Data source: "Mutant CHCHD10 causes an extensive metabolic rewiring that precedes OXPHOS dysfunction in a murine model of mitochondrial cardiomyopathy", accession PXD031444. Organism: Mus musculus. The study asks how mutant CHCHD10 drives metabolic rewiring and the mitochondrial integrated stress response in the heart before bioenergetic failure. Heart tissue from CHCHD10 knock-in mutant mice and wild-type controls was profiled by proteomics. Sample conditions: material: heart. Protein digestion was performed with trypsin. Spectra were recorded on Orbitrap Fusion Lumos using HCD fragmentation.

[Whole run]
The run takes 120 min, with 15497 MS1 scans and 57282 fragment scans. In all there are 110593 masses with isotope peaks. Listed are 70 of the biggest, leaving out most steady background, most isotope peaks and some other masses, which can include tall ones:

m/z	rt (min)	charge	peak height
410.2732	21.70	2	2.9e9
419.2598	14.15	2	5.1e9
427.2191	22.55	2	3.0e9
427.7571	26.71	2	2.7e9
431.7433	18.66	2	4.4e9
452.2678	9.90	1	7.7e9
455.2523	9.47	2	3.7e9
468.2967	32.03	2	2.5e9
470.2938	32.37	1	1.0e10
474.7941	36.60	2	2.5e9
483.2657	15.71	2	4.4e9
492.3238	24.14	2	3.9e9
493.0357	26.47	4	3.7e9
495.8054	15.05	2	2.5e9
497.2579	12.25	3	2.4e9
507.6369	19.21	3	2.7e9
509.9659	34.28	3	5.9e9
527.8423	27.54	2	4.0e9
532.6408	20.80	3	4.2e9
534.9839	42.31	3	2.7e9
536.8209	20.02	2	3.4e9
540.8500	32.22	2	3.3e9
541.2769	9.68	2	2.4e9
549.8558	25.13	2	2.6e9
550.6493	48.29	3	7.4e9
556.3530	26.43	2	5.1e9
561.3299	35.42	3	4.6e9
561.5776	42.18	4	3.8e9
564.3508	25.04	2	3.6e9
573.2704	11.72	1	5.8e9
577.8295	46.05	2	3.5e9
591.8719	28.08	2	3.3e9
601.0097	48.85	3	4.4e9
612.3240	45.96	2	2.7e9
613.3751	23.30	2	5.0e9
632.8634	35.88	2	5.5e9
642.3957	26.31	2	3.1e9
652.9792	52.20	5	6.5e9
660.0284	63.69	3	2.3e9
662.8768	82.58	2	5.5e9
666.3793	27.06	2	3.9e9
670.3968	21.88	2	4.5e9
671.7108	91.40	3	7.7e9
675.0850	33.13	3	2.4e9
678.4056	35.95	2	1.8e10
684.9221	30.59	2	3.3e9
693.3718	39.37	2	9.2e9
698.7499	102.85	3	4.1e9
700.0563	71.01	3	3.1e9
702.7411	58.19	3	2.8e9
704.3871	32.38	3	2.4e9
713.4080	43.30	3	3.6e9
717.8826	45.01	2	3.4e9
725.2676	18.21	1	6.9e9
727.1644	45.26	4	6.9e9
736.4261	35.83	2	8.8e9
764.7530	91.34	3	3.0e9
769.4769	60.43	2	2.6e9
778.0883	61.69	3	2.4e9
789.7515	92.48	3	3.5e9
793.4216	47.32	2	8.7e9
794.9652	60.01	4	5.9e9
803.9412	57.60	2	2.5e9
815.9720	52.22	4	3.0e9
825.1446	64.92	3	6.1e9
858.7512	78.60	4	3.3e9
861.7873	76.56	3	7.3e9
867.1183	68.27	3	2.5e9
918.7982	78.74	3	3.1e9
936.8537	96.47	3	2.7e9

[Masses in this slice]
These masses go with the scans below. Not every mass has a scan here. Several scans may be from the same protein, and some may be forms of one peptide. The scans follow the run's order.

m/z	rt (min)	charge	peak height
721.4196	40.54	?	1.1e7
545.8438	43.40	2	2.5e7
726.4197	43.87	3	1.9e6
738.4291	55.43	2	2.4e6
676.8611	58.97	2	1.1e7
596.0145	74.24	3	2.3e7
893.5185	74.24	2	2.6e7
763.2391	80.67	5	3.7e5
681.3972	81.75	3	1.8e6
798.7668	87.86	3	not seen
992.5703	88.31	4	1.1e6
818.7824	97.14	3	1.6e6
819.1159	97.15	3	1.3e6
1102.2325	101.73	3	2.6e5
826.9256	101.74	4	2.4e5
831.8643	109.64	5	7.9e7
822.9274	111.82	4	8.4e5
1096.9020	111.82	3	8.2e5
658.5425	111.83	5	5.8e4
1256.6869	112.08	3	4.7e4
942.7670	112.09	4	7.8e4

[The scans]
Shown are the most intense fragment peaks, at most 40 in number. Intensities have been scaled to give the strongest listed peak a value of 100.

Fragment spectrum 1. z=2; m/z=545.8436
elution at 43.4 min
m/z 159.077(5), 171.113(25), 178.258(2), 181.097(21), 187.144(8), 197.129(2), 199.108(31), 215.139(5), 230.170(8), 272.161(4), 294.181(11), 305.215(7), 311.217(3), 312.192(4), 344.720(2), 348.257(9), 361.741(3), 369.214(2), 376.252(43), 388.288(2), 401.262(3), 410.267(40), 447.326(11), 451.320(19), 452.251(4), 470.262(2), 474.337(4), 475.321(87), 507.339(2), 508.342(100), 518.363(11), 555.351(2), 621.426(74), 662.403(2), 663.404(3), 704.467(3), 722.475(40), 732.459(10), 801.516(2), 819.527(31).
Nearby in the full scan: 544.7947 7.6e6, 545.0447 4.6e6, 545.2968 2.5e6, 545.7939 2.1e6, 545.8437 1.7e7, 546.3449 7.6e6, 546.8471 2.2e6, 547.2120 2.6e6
Best hit: TGIPTLGK(tmtpro) (confidence 0.99)
Labelled peaks:
m/z 159.077(5) = b2+, 171.113(25) = internal GI, 178.258(2) = none, 181.097(21) = internal PT-H2O, 187.144(8) = internal TL-CO, 197.129(2) = internal TL-H2O, 199.108(31) = internal PT, 215.139(5) = internal TL, 230.170(8) = none, 272.161(4) = b3+, 294.181(11) = internal IPT-H2O, 305.215(7) = intact tag, 311.217(3) = none, 312.192(4) = internal IPT, 344.720(2) = none, 348.257(9) = none, 361.741(3) = y4++, 369.214(2) = b4+, 376.252(43) = none, 388.288(2) = none, 401.262(3) = y5-H2O++, 410.267(40) = y5++, 447.326(11) = none, 451.320(19) = y1+, 452.251(4) = b5-H2O+, 470.262(2) = b5+, 474.337(4) = none, 475.321(87) = none, 507.339(2) = none, 508.342(100) = y2+, 518.363(11) = none, 555.351(2) = none, 621.426(74) = y3+, 662.403(2) = none, 663.404(3) = none, 704.467(3) = y4-H2O+, 722.475(40) = y4+, 732.459(10) = none, 801.516(2) = y5-H2O+, 819.527(31) = y5+.

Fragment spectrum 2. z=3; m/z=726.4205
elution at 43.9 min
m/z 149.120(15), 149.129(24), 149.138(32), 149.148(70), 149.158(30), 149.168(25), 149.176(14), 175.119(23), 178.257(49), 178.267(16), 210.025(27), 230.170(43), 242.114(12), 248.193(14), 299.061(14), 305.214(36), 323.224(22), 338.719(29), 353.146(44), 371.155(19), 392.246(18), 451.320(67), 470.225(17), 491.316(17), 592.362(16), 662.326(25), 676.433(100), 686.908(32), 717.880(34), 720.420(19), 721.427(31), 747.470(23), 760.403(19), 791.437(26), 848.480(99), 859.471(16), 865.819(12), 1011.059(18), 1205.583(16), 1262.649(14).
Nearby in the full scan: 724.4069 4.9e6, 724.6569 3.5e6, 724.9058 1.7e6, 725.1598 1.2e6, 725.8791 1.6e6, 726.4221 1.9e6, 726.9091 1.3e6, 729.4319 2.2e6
Best hit: (tmtpro)-SVTQQPGSEVIAPQK(tmtpro) (confidence 0.99)
Labelled peaks:
m/z 149.120(15) = none, 149.129(24) = none, 149.138(32) = none, 149.148(70) = none, 149.158(30) = none, 149.168(25) = none, 149.176(14) = none, 175.119(23) = none, 178.257(49) = none, 178.267(16) = none, 210.025(27) = none, 230.170(43) = none, 242.114(12) = internal PGS, 248.193(14) = none, 299.061(14) = none, 305.214(36) = intact tag, 323.224(22) = none, 338.719(29) = y3++, 353.146(44) = none, 371.155(19) = internal PGSE, 392.246(18) = b1+, 451.320(67) = y1+, 470.225(17) = internal PGSEV, 491.316(17) = b2+, 592.362(16) = b3+, 662.326(25) = none, 676.433(100) = y3+, 686.908(32) = none, 717.880(34) = none, 720.420(19) = b4+, 721.427(31) = none, 747.470(23) = y4+, 760.403(19) = none, 791.437(26) = none, 848.480(99) = b5+, 859.471(16) = none, 865.819(12) = none, 1011.059(18) = none, 1205.583(16) = none, 1262.649(14) = none.

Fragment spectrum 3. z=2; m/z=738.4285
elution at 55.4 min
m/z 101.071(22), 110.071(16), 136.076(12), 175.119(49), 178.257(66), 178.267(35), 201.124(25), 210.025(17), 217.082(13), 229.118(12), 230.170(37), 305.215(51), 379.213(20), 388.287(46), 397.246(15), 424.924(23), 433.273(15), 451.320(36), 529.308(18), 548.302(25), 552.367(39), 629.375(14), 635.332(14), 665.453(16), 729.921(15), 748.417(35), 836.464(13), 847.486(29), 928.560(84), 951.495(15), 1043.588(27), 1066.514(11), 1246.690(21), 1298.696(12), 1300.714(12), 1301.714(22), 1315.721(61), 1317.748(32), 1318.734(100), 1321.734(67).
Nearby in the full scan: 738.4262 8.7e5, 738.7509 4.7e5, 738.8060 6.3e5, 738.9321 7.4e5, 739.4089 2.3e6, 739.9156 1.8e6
Best hit: (tmtpro)-QDSLVINLNR (confidence 0.99)
Labelled peaks:
m/z 101.071(22) = imm(Q), 110.071(16) = none, 136.076(12) = none, 175.119(49) = y1+, 178.257(66) = none, 178.267(35) = none, 201.124(25) = none, 210.025(17) = none, 217.082(13) = none, 229.118(12) = none, 230.170(37) = none, 305.215(51) = intact tag, 379.213(20) = none, 388.287(46) = none, 397.246(15) = none, 424.924(23) = none, 433.273(15) = b1+, 451.320(36) = none, 529.308(18) = none, 548.302(25) = b2+, 552.367(39) = none, 629.375(14) = y5+, 635.332(14) = b3+, 665.453(16) = none, 729.921(15) = precursor-NH3++, 748.417(35) = b4+, 836.464(13) = none, 847.486(29) = b5+, 928.560(84) = y8+, 951.495(15) = none, 1043.588(27) = y9+, 1066.514(11) = none, 1246.690(21) = none, 1298.696(12) = none, 1300.714(12) = none, 1301.714(22) = none, 1315.721(61) = none, 1317.748(32) = none, 1318.734(100) = none, 1321.734(67) = none.

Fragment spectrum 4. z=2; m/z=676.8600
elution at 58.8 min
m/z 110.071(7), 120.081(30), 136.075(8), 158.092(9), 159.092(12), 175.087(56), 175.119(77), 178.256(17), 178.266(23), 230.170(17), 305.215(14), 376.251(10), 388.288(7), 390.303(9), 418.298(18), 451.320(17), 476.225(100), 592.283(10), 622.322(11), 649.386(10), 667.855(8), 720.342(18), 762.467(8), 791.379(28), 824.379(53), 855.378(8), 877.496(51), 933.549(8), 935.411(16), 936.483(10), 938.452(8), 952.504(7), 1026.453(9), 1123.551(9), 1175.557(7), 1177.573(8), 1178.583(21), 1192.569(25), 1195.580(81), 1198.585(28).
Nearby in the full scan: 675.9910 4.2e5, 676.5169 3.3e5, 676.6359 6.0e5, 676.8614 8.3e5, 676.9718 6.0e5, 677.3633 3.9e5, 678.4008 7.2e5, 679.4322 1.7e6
Best hit: (tmtpro)-LGSSLDWDR (confidence 0.99)
Labelled peaks:
m/z 110.071(7) = none, 120.081(30) = none, 136.075(8) = none, 158.092(9) = y1-NH3+, 159.092(12) = imm(W), 175.087(56) = none, 175.119(77) = y1+, 178.256(17) = none, 178.266(23) = none, 230.170(17) = none, 305.215(14) = intact tag, 376.251(10) = none, 388.288(7) = none, 390.303(9) = a1+, 418.298(18) = b1+, 451.320(17) = none, 476.225(100) = y3+, 592.283(10) = none, 622.322(11) = none, 649.386(10) = b4+, 667.855(8) = precursor-H2O++, 720.342(18) = none, 762.467(8) = b5+, 791.379(28) = none, 824.379(53) = none, 855.378(8) = none, 877.496(51) = b6+, 933.549(8) = none, 935.411(16) = none, 936.483(10) = none, 938.452(8) = none, 952.504(7) = none, 1026.453(9) = none, 1123.551(9) = none, 1175.557(7) = none, 1177.573(8) = none, 1178.583(21) = none, 1192.569(25) = none, 1195.580(81) = none, 1198.585(28) = none.

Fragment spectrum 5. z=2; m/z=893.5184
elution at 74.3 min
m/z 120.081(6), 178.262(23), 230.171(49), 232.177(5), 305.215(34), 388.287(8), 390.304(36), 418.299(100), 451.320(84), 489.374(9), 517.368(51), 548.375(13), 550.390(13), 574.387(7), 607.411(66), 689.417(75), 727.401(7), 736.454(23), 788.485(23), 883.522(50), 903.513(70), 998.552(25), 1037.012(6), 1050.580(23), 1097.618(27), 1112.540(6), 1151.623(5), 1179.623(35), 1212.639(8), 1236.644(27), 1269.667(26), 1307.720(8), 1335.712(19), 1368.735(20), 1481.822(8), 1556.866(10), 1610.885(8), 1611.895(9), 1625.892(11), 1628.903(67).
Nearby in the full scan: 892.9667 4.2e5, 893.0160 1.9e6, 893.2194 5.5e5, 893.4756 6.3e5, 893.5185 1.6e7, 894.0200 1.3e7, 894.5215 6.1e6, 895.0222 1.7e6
Best hit: (tmtpro)-LVGDVDFEGVK(tmtpro) (confidence 0.99)
Labelled peaks:
m/z 120.081(6) = imm(F), 178.262(23) = none, 230.171(49) = none, 232.177(5) = none, 305.215(34) = intact tag, 388.287(8) = none, 390.304(36) = a1+, 418.299(100) = b1+, 451.320(84) = y1+, 489.374(9) = a2+, 517.368(51) = b2+, 548.375(13) = none, 550.390(13) = y2+, 574.387(7) = b3+, 607.411(66) = y3+, 689.417(75) = b4+, 727.401(7) = none, 736.454(23) = y4+, 788.485(23) = b5+, 883.522(50) = y5+, 903.513(70) = b6+, 998.552(25) = y6+, 1037.012(6) = none, 1050.580(23) = b7+, 1097.618(27) = y7+, 1112.540(6) = none, 1151.623(5) = a8+, 1179.623(35) = b8+, 1212.639(8) = y8+, 1236.644(27) = b9+, 1269.667(26) = y9+, 1307.720(8) = a10+, 1335.712(19) = b10+, 1368.735(20) = y10+, 1481.822(8) = none, 1556.866(10) = none, 1610.885(8) = none, 1611.895(9) = none, 1625.892(11) = none, 1628.903(67) = none.

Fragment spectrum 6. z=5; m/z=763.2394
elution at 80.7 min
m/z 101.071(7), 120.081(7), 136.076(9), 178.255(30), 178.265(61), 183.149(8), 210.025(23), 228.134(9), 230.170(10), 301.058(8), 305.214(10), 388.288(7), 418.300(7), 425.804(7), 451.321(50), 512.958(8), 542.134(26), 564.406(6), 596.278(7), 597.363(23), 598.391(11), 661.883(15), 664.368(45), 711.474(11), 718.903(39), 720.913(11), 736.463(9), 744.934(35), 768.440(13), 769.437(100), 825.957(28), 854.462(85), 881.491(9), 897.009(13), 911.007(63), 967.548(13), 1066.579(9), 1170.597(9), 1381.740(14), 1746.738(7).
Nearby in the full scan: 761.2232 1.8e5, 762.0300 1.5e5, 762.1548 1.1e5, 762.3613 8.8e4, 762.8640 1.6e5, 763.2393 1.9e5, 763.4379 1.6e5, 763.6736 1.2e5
Best hit: (tmtpro)-K(tmtpro)LNNDENVDGLLVQLPLPEHIDERK(tmtpro) isolated at M+1 (confidence 0.98)
Labelled peaks:
m/z 101.071(7) = imm(Q), 120.081(7) = none, 136.076(9) = none, 178.255(30) = none, 178.265(61) = none, 183.149(8) = none, 210.025(23) = none, 228.134(9) = internal LN, 230.170(10) = none, 301.058(8) = none, 305.214(10) = intact tag, 388.288(7) = none, 418.300(7) = none, 425.804(7) = b2++, 451.321(50) = y1+, 512.958(8) = none, 542.134(26) = none, 564.406(6) = none, 596.278(7) = none, 597.363(23) = b5++, 598.391(11) = none, 661.883(15) = b6++, 664.368(45) = y8++, 711.474(11) = none, 718.903(39) = b7++, 720.913(11) = y9++, 736.463(9) = y3+, 744.934(35) = none, 768.440(13) = b8++, 769.437(100) = y10++, 825.957(28) = b9++, 854.462(85) = b10++, 881.491(9) = y12-NH3++, 897.009(13) = none, 911.007(63) = b11++, 967.548(13) = b12++, 1066.579(9) = none, 1170.597(9) = none, 1381.740(14) = none, 1746.738(7) = none.

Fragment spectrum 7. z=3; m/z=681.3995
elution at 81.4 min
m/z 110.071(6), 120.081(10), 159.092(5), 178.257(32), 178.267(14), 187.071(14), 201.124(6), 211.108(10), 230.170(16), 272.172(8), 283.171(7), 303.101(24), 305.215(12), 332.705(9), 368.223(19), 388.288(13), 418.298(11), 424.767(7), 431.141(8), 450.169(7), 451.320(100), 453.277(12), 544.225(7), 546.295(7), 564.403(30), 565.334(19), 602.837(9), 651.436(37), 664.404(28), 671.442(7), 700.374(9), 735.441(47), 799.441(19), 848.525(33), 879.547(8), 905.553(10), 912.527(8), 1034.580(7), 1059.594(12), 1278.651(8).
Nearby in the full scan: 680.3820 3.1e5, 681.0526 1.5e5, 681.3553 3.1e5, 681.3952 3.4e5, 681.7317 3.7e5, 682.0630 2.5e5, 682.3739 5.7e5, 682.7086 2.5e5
Best hit: (tmtpro)-IM(ox)VALGEEDLSIK(tmtpro) (confidence 0.99)
Labelled peaks:
m/z 110.071(6) = none, 120.081(10) = none, 159.092(5) = none, 178.257(32) = none, 178.267(14) = none, 187.071(14) = internal GE, 201.124(6) = internal LS, 211.108(10) = none, 230.170(16) = none, 272.172(8) = none, 283.171(7) = none, 303.101(24) = none, 305.215(12) = intact tag, 332.705(9) = none, 368.223(19) = none, 388.288(13) = none, 418.298(11) = b1+, 424.767(7) = none, 431.141(8) = internal GEED, 450.169(7) = none, 451.320(100) = y1+, 453.277(12) = none, 544.225(7) = none, 546.295(7) = none, 564.403(30) = y2+, 565.334(19) = b2+, 602.837(9) = none, 651.436(37) = y3+, 664.404(28) = b3+, 671.442(7) = b4-CH4SO+, 700.374(9) = none, 735.441(47) = b4+, 799.441(19) = none, 848.525(33) = b5+, 879.547(8) = y5+, 905.553(10) = b6+, 912.527(8) = none, 1034.580(7) = b7+, 1059.594(12) = none, 1278.651(8) = b9+.

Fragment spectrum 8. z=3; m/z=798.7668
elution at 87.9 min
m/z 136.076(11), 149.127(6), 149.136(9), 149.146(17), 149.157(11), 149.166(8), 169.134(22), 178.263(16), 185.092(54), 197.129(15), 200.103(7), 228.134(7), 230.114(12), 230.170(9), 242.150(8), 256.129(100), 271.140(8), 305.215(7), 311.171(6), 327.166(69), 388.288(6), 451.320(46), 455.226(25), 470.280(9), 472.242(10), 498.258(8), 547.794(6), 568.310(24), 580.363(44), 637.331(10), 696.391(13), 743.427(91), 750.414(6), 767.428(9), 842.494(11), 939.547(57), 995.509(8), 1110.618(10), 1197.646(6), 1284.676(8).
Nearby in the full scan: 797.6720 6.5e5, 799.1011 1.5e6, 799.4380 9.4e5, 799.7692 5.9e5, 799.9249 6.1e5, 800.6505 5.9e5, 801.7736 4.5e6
Best hit: (ac)-AAAAQLSLTQLSSGNPVYEK(tmtpro) (confidence 0.99)
Labelled peaks:
m/z 136.076(11) = imm(Y), 149.127(6) = none, 149.136(9) = none, 149.146(17) = none, 149.157(11) = none, 149.166(8) = none, 169.134(22) = internal PV-CO, 178.263(16) = none, 185.092(54) = b2+, 197.129(15) = internal PV, 200.103(7) = internal AQ, 228.134(7) = a3+, 230.114(12) = internal TQ, 230.170(9) = none, 242.150(8) = internal QL, 256.129(100) = b3+, 271.140(8) = internal AAQ, 305.215(7) = intact tag, 311.171(6) = internal NPV, 327.166(69) = b4+, 388.288(6) = none, 451.320(46) = y1+, 455.226(25) = b5+, 470.280(9) = y5++, 472.242(10) = none, 498.258(8) = none, 547.794(6) = none, 568.310(24) = b6+, 580.363(44) = y2+, 637.331(10) = b7-H2O+, 696.391(13) = none, 743.427(91) = y3+, 750.414(6) = b8-H2O+, 767.428(9) = none, 842.494(11) = y4+, 939.547(57) = y5+, 995.509(8) = none, 1110.618(10) = b11+, 1197.646(6) = b12+, 1284.676(8) = b13+.

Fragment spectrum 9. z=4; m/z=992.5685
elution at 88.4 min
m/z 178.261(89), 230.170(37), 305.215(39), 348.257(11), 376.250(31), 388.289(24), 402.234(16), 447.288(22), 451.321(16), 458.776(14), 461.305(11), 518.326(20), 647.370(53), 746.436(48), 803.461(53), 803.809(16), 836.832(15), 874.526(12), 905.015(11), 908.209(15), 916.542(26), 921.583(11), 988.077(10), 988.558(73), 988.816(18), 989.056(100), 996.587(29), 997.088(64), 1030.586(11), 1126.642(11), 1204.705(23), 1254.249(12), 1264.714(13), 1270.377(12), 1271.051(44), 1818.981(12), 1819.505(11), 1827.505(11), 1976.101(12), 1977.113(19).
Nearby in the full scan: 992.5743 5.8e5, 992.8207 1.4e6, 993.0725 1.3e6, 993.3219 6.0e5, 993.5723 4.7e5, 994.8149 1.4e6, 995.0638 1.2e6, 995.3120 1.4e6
Best hit: (tmtpro)-AAAEVGINSETIVK(tmtpro)PASVSEEELLNSIRK(tmtpro) (confidence 0.90)
Labelled peaks:
m/z 178.261(89) = none, 230.170(37) = none, 305.215(39) = intact tag, 348.257(11) = a1+, 376.250(31) = b1+, 388.289(24) = none, 402.234(16) = none, 447.288(22) = b2+, 451.321(16) = y1+, 458.776(14) = none, 461.305(11) = none, 518.326(20) = b3+, 647.370(53) = b4+, 746.436(48) = b5+, 803.461(53) = b6+, 803.809(16) = none, 836.832(15) = none, 874.526(12) = none, 905.015(11) = none, 908.209(15) = none, 916.542(26) = b7+, 921.583(11) = y5+, 988.077(10) = precursor-H2O++++, 988.558(73) = y15++, 988.816(18) = none, 989.056(100) = y15++ 13C, 996.587(29) = b14++, 997.088(64) = b14++ 13C, 1030.586(11) = b8+, 1126.642(11) = none, 1204.705(23) = y16++, 1254.249(12) = y17++, 1264.714(13) = none, 1270.377(12) = none, 1271.051(44) = none, 1818.981(12) = none, 1819.505(11) = none, 1827.505(11) = none, 1976.101(12) = y15+, 1977.113(19) = y15+ 13C.

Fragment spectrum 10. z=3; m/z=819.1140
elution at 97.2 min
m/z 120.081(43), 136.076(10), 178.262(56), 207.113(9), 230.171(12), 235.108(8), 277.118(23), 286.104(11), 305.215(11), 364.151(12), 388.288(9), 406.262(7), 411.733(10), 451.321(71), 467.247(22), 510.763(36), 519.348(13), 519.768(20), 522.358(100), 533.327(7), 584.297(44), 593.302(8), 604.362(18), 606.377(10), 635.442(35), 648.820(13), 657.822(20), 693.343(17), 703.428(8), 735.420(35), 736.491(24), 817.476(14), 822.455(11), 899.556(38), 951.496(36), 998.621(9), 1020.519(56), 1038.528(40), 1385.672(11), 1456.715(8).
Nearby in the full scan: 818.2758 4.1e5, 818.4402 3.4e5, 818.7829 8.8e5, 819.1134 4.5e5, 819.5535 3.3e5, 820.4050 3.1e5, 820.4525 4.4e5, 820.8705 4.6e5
Best hit: (tmtpro)-TLSESESFEAAVYTLAK(tmtpro) isolated at M+1 (confidence 0.99)
Labelled peaks:
m/z 120.081(43) = imm(F), 136.076(10) = imm(Y), 178.262(56) = none, 207.113(9) = internal SF-CO, 230.171(12) = none, 235.108(8) = internal SF, 277.118(23) = internal FE, 286.104(11) = none, 305.215(11) = intact tag, 364.151(12) = internal ESF, 388.288(9) = none, 406.262(7) = b1+, 411.733(10) = none, 451.321(71) = y1+, 467.247(22) = none, 510.763(36) = none, 519.348(13) = b2+, 519.768(20) = none, 522.358(100) = y2+, 533.327(7) = none, 584.297(44) = none, 593.302(8) = none, 604.362(18) = none, 606.377(10) = b3+, 635.442(35) = y3+, 648.820(13) = none, 657.822(20) = none, 693.343(17) = none, 703.428(8) = none, 735.420(35) = b4+, 736.491(24) = y4+, 817.476(14) = none, 822.455(11) = b5+, 899.556(38) = y5+, 951.496(36) = b6+, 998.621(9) = y6+, 1020.519(56) = b7-H2O+, 1038.528(40) = b7+, 1385.672(11) = b10+, 1456.715(8) = b11+.

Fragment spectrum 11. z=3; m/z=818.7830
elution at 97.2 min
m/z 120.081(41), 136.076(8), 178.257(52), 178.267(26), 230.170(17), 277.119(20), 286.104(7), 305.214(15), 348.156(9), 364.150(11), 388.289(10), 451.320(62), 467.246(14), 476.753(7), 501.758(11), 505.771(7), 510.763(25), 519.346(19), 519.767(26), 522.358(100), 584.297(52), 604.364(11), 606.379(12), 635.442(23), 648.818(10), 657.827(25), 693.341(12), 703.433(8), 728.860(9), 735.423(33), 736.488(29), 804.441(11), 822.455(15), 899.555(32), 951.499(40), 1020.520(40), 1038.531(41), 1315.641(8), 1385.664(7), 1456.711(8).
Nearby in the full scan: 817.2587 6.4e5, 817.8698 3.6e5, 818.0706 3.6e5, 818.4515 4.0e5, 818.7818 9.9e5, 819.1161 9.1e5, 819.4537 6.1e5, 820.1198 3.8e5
Best hit: (tmtpro)-TLSESESFEAAVYTLAK(tmtpro) (confidence 0.99)
Labelled peaks:
m/z 120.081(41) = imm(F), 136.076(8) = imm(Y), 178.257(52) = none, 178.267(26) = none, 230.170(17) = none, 277.119(20) = internal FE, 286.104(7) = none, 305.214(15) = intact tag, 348.156(9) = internal FEA, 364.150(11) = internal ESF, 388.289(10) = none, 451.320(62) = y1+, 467.246(14) = none, 476.753(7) = none, 501.758(11) = none, 505.771(7) = none, 510.763(25) = none, 519.346(19) = b2+, 519.767(26) = none, 522.358(100) = y2+, 584.297(52) = none, 604.364(11) = none, 606.379(12) = b3+, 635.442(23) = y3+, 648.818(10) = none, 657.827(25) = none, 693.341(12) = none, 703.433(8) = none, 728.860(9) = none, 735.423(33) = b4+, 736.488(29) = y4+, 804.441(11) = b5-H2O+, 822.455(15) = b5+, 899.555(32) = y5+, 951.499(40) = b6+, 1020.520(40) = b7-H2O+, 1038.531(41) = b7+, 1315.641(8) = none, 1385.664(7) = none, 1456.711(8) = b11+.

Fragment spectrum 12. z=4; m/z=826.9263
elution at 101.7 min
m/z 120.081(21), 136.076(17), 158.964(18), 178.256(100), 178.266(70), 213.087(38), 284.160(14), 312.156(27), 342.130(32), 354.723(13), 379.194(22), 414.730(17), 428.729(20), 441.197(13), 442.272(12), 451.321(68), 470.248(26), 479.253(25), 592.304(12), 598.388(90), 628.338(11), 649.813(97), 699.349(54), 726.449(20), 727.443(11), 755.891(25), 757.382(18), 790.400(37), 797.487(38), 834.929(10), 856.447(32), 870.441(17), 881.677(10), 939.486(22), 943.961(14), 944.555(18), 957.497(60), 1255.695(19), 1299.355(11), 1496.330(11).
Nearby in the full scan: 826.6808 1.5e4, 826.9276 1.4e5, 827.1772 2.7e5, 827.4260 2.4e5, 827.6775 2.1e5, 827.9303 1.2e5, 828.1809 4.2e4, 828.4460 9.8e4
Best hit: (tmtpro)-HGEEVTPEDVLSAAM(ox)YPDVFAQFK(tmtpro) (confidence 0.99)
Labelled peaks:
m/z 120.081(21) = imm(F), 136.076(17) = imm(Y), 158.964(18) = none, 178.256(100) = none, 178.266(70) = none, 213.087(38) = internal PD, 284.160(14) = none, 312.156(27) = internal PDV, 342.130(32) = internal PED, 354.723(13) = none, 379.194(22) = b4++, 414.730(17) = none, 428.729(20) = b5++, 441.197(13) = internal PEDV, 442.272(12) = b1+, 451.321(68) = y1+, 470.248(26) = b6-H2O++, 479.253(25) = b6++, 592.304(12) = b8++, 598.388(90) = y2+, 628.338(11) = b3+, 649.813(97) = b9++, 699.349(54) = b10++, 726.449(20) = y3+, 727.443(11) = none, 755.891(25) = b11++, 757.382(18) = b4+, 790.400(37) = b12-H2O++, 797.487(38) = y4+, 834.929(10) = b13++, 856.447(32) = b5+, 870.441(17) = b14++, 881.677(10) = none, 939.486(22) = b6-H2O+, 943.961(14) = b15++, 944.555(18) = y5+, 957.497(60) = b6+, 1255.695(19) = y8+, 1299.355(11) = none, 1496.330(11) = none.

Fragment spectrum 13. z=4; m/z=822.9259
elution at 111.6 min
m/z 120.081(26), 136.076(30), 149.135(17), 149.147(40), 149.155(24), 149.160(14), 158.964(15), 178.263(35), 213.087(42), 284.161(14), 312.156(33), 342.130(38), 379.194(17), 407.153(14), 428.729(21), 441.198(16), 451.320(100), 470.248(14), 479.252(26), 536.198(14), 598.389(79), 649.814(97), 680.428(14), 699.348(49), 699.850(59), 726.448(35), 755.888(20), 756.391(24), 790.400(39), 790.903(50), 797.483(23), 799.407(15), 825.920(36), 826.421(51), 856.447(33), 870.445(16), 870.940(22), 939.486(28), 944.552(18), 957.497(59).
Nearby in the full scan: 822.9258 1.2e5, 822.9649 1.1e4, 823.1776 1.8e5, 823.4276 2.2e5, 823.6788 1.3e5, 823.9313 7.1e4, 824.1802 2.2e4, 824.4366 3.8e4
Compared with scan 12, the neutral mass is about 16.00 Da lighter. Shared peaks include that scan's b10++, b11++, b14++, y1+, y2+, y3+, y4+ and y5+.
Best hit: (tmtpro)-HGEEVTPEDVLSAAMYPDVFAQFK(tmtpro) (confidence 0.99)
Labelled peaks:
m/z 120.081(26) = imm(F), 136.076(30) = imm(Y), 149.135(17) = none, 149.147(40) = none, 149.155(24) = none, 149.160(14) = none, 158.964(15) = none, 178.263(35) = none, 213.087(42) = internal PD, 284.161(14) = none, 312.156(33) = internal PDV, 342.130(38) = internal PED, 379.194(17) = b4++, 407.153(14) = none, 428.729(21) = b5++, 441.198(16) = internal PEDV, 451.320(100) = y1+, 470.248(14) = b6-H2O++, 479.252(26) = b6++, 536.198(14) = none, 598.389(79) = y2+, 649.814(97) = b9++, 680.428(14) = none, 699.348(49) = b10++, 699.850(59) = b10++ 13C, 726.448(35) = y3+, 755.888(20) = b11++, 756.391(24) = b11++ 13C, 790.400(39) = b12-H2O++, 790.903(50) = b12-H2O++ 13C, 797.483(23) = y4+, 799.407(15) = b12++, 825.920(36) = b13-H2O++, 826.421(51) = b13-H2O++ 13C, 856.447(33) = b5+, 870.445(16) = b14++, 870.940(22) = b14++ 13C, 939.486(28) = b6-H2O+, 944.552(18) = y5+, 957.497(59) = b6+.

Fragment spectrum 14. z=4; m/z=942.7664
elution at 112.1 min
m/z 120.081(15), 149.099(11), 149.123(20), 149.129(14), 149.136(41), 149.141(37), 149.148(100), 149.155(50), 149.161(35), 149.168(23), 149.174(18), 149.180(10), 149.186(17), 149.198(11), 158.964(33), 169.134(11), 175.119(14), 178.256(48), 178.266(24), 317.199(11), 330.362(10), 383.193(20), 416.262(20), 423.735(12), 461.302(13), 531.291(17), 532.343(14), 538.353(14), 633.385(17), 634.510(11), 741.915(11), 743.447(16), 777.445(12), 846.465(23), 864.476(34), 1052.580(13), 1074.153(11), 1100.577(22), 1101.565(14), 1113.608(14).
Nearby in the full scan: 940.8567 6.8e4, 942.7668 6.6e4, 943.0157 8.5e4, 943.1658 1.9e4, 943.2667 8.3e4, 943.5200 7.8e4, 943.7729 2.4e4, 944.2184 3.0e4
Best hit: (tmtpro)-NITGSSPVADFSAIK(tmtpro)ELDTLNNEIVDLQR (confidence 0.90)
Labelled peaks:
m/z 120.081(15) = imm(F), 149.099(11) = none, 149.123(20) = none, 149.129(14) = none, 149.136(41) = none, 149.141(37) = none, 149.148(100) = none, 149.155(50) = none, 149.161(35) = none, 149.168(23) = none, 149.174(18) = none, 149.180(10) = none, 149.186(17) = none, 149.198(11) = none, 158.964(33) = none, 169.134(11) = none, 175.119(14) = y1+, 178.256(48) = none, 178.266(24) = none, 317.199(11) = none, 330.362(10) = none, 383.193(20) = internal PVAD, 416.262(20) = y3+, 423.735(12) = none, 461.302(13) = none, 531.291(17) = y4+, 532.343(14) = b2+, 538.353(14) = none, 633.385(17) = b3+, 634.510(11) = none, 741.915(11) = none, 743.447(16) = y6+, 777.445(12) = b5+, 846.465(23) = b6-H2O+, 864.476(34) = b6+, 1052.580(13) = y15++, 1074.153(11) = none, 1100.577(22) = y9+, 1101.565(14) = none, 1113.608(14) = b16++.

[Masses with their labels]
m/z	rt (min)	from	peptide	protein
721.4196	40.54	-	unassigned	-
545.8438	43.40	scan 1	TGIPTLGK(tmtpro)	Mthfd2
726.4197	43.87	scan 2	(tmtpro)-SVTQQPGSEVIAPQK(tmtpro)	Vars1
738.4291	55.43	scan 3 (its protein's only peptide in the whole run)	(tmtpro)-QDSLVINLNR	Supt16h (rests on one peptide)
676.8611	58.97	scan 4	(tmtpro)-LGSSLDWDR	Vars1
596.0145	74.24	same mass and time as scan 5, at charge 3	(tmtpro)-LVGDVDFEGVK(tmtpro)	Mthfd2
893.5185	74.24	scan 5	(tmtpro)-LVGDVDFEGVK(tmtpro)	Mthfd2
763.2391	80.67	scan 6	(tmtpro)-K(tmtpro)LNNDENVDGLLVQLPLPEHIDERK(tmtpro) isolated at M+1	Mthfd2
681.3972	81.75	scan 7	(tmtpro)-IM(ox)VALGEEDLSIK(tmtpro)	Pdk2
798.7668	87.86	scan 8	(ac)-AAAAQLSLTQLSSGNPVYEK(tmtpro)	Eps15
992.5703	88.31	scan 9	(tmtpro)-AAAEVGINSETIVK(tmtpro)PASVSEEELLNSIRK(tmtpro)	Mthfd2
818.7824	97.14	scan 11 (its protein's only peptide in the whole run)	(tmtpro)-TLSESESFEAAVYTLAK(tmtpro)	Naaa (rests on one peptide)
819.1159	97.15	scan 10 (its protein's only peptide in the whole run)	(tmtpro)-TLSESESFEAAVYTLAK(tmtpro) isolated at M+1	Naaa (rests on one peptide)
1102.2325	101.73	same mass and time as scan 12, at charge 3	(tmtpro)-HGEEVTPEDVLSAAM(ox)YPDVFAQFK(tmtpro)	Pc
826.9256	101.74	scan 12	(tmtpro)-HGEEVTPEDVLSAAM(ox)YPDVFAQFK(tmtpro)	Pc
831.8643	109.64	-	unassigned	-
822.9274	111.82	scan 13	(tmtpro)-HGEEVTPEDVLSAAMYPDVFAQFK(tmtpro)	Pc
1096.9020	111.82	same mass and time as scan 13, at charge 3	(tmtpro)-HGEEVTPEDVLSAAMYPDVFAQFK(tmtpro)	Pc
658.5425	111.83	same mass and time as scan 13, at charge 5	(tmtpro)-HGEEVTPEDVLSAAMYPDVFAQFK(tmtpro)	Pc
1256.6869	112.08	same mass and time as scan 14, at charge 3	(tmtpro)-NITGSSPVADFSAIK(tmtpro)ELDTLNNEIVDLQR	Eps15
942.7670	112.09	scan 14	(tmtpro)-NITGSSPVADFSAIK(tmtpro)ELDTLNNEIVDLQR	Eps15

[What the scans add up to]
- Scans 1, 5, 6 and 9: 4 peptides of Bifunctional methylenetetrahydrofolate dehydrogenase/cyclohydrolase, mitochondrial (Mthfd2, P18155). These scans cover residues 91-143, 187-194 and 289-299 of its 350 residues.
- Scans 2 and 4: 2 peptides of Valine--tRNA ligase (Vars1, Q9Z1Q9). These scans cover residues 215-229 and 433-441 of its 1263 residues.
- Scans 8 and 14: 2 peptides of Epidermal growth factor receptor substrate 15 (Eps15, P42567). These scans cover residues 2-21 and 319-347 of its 897 residues.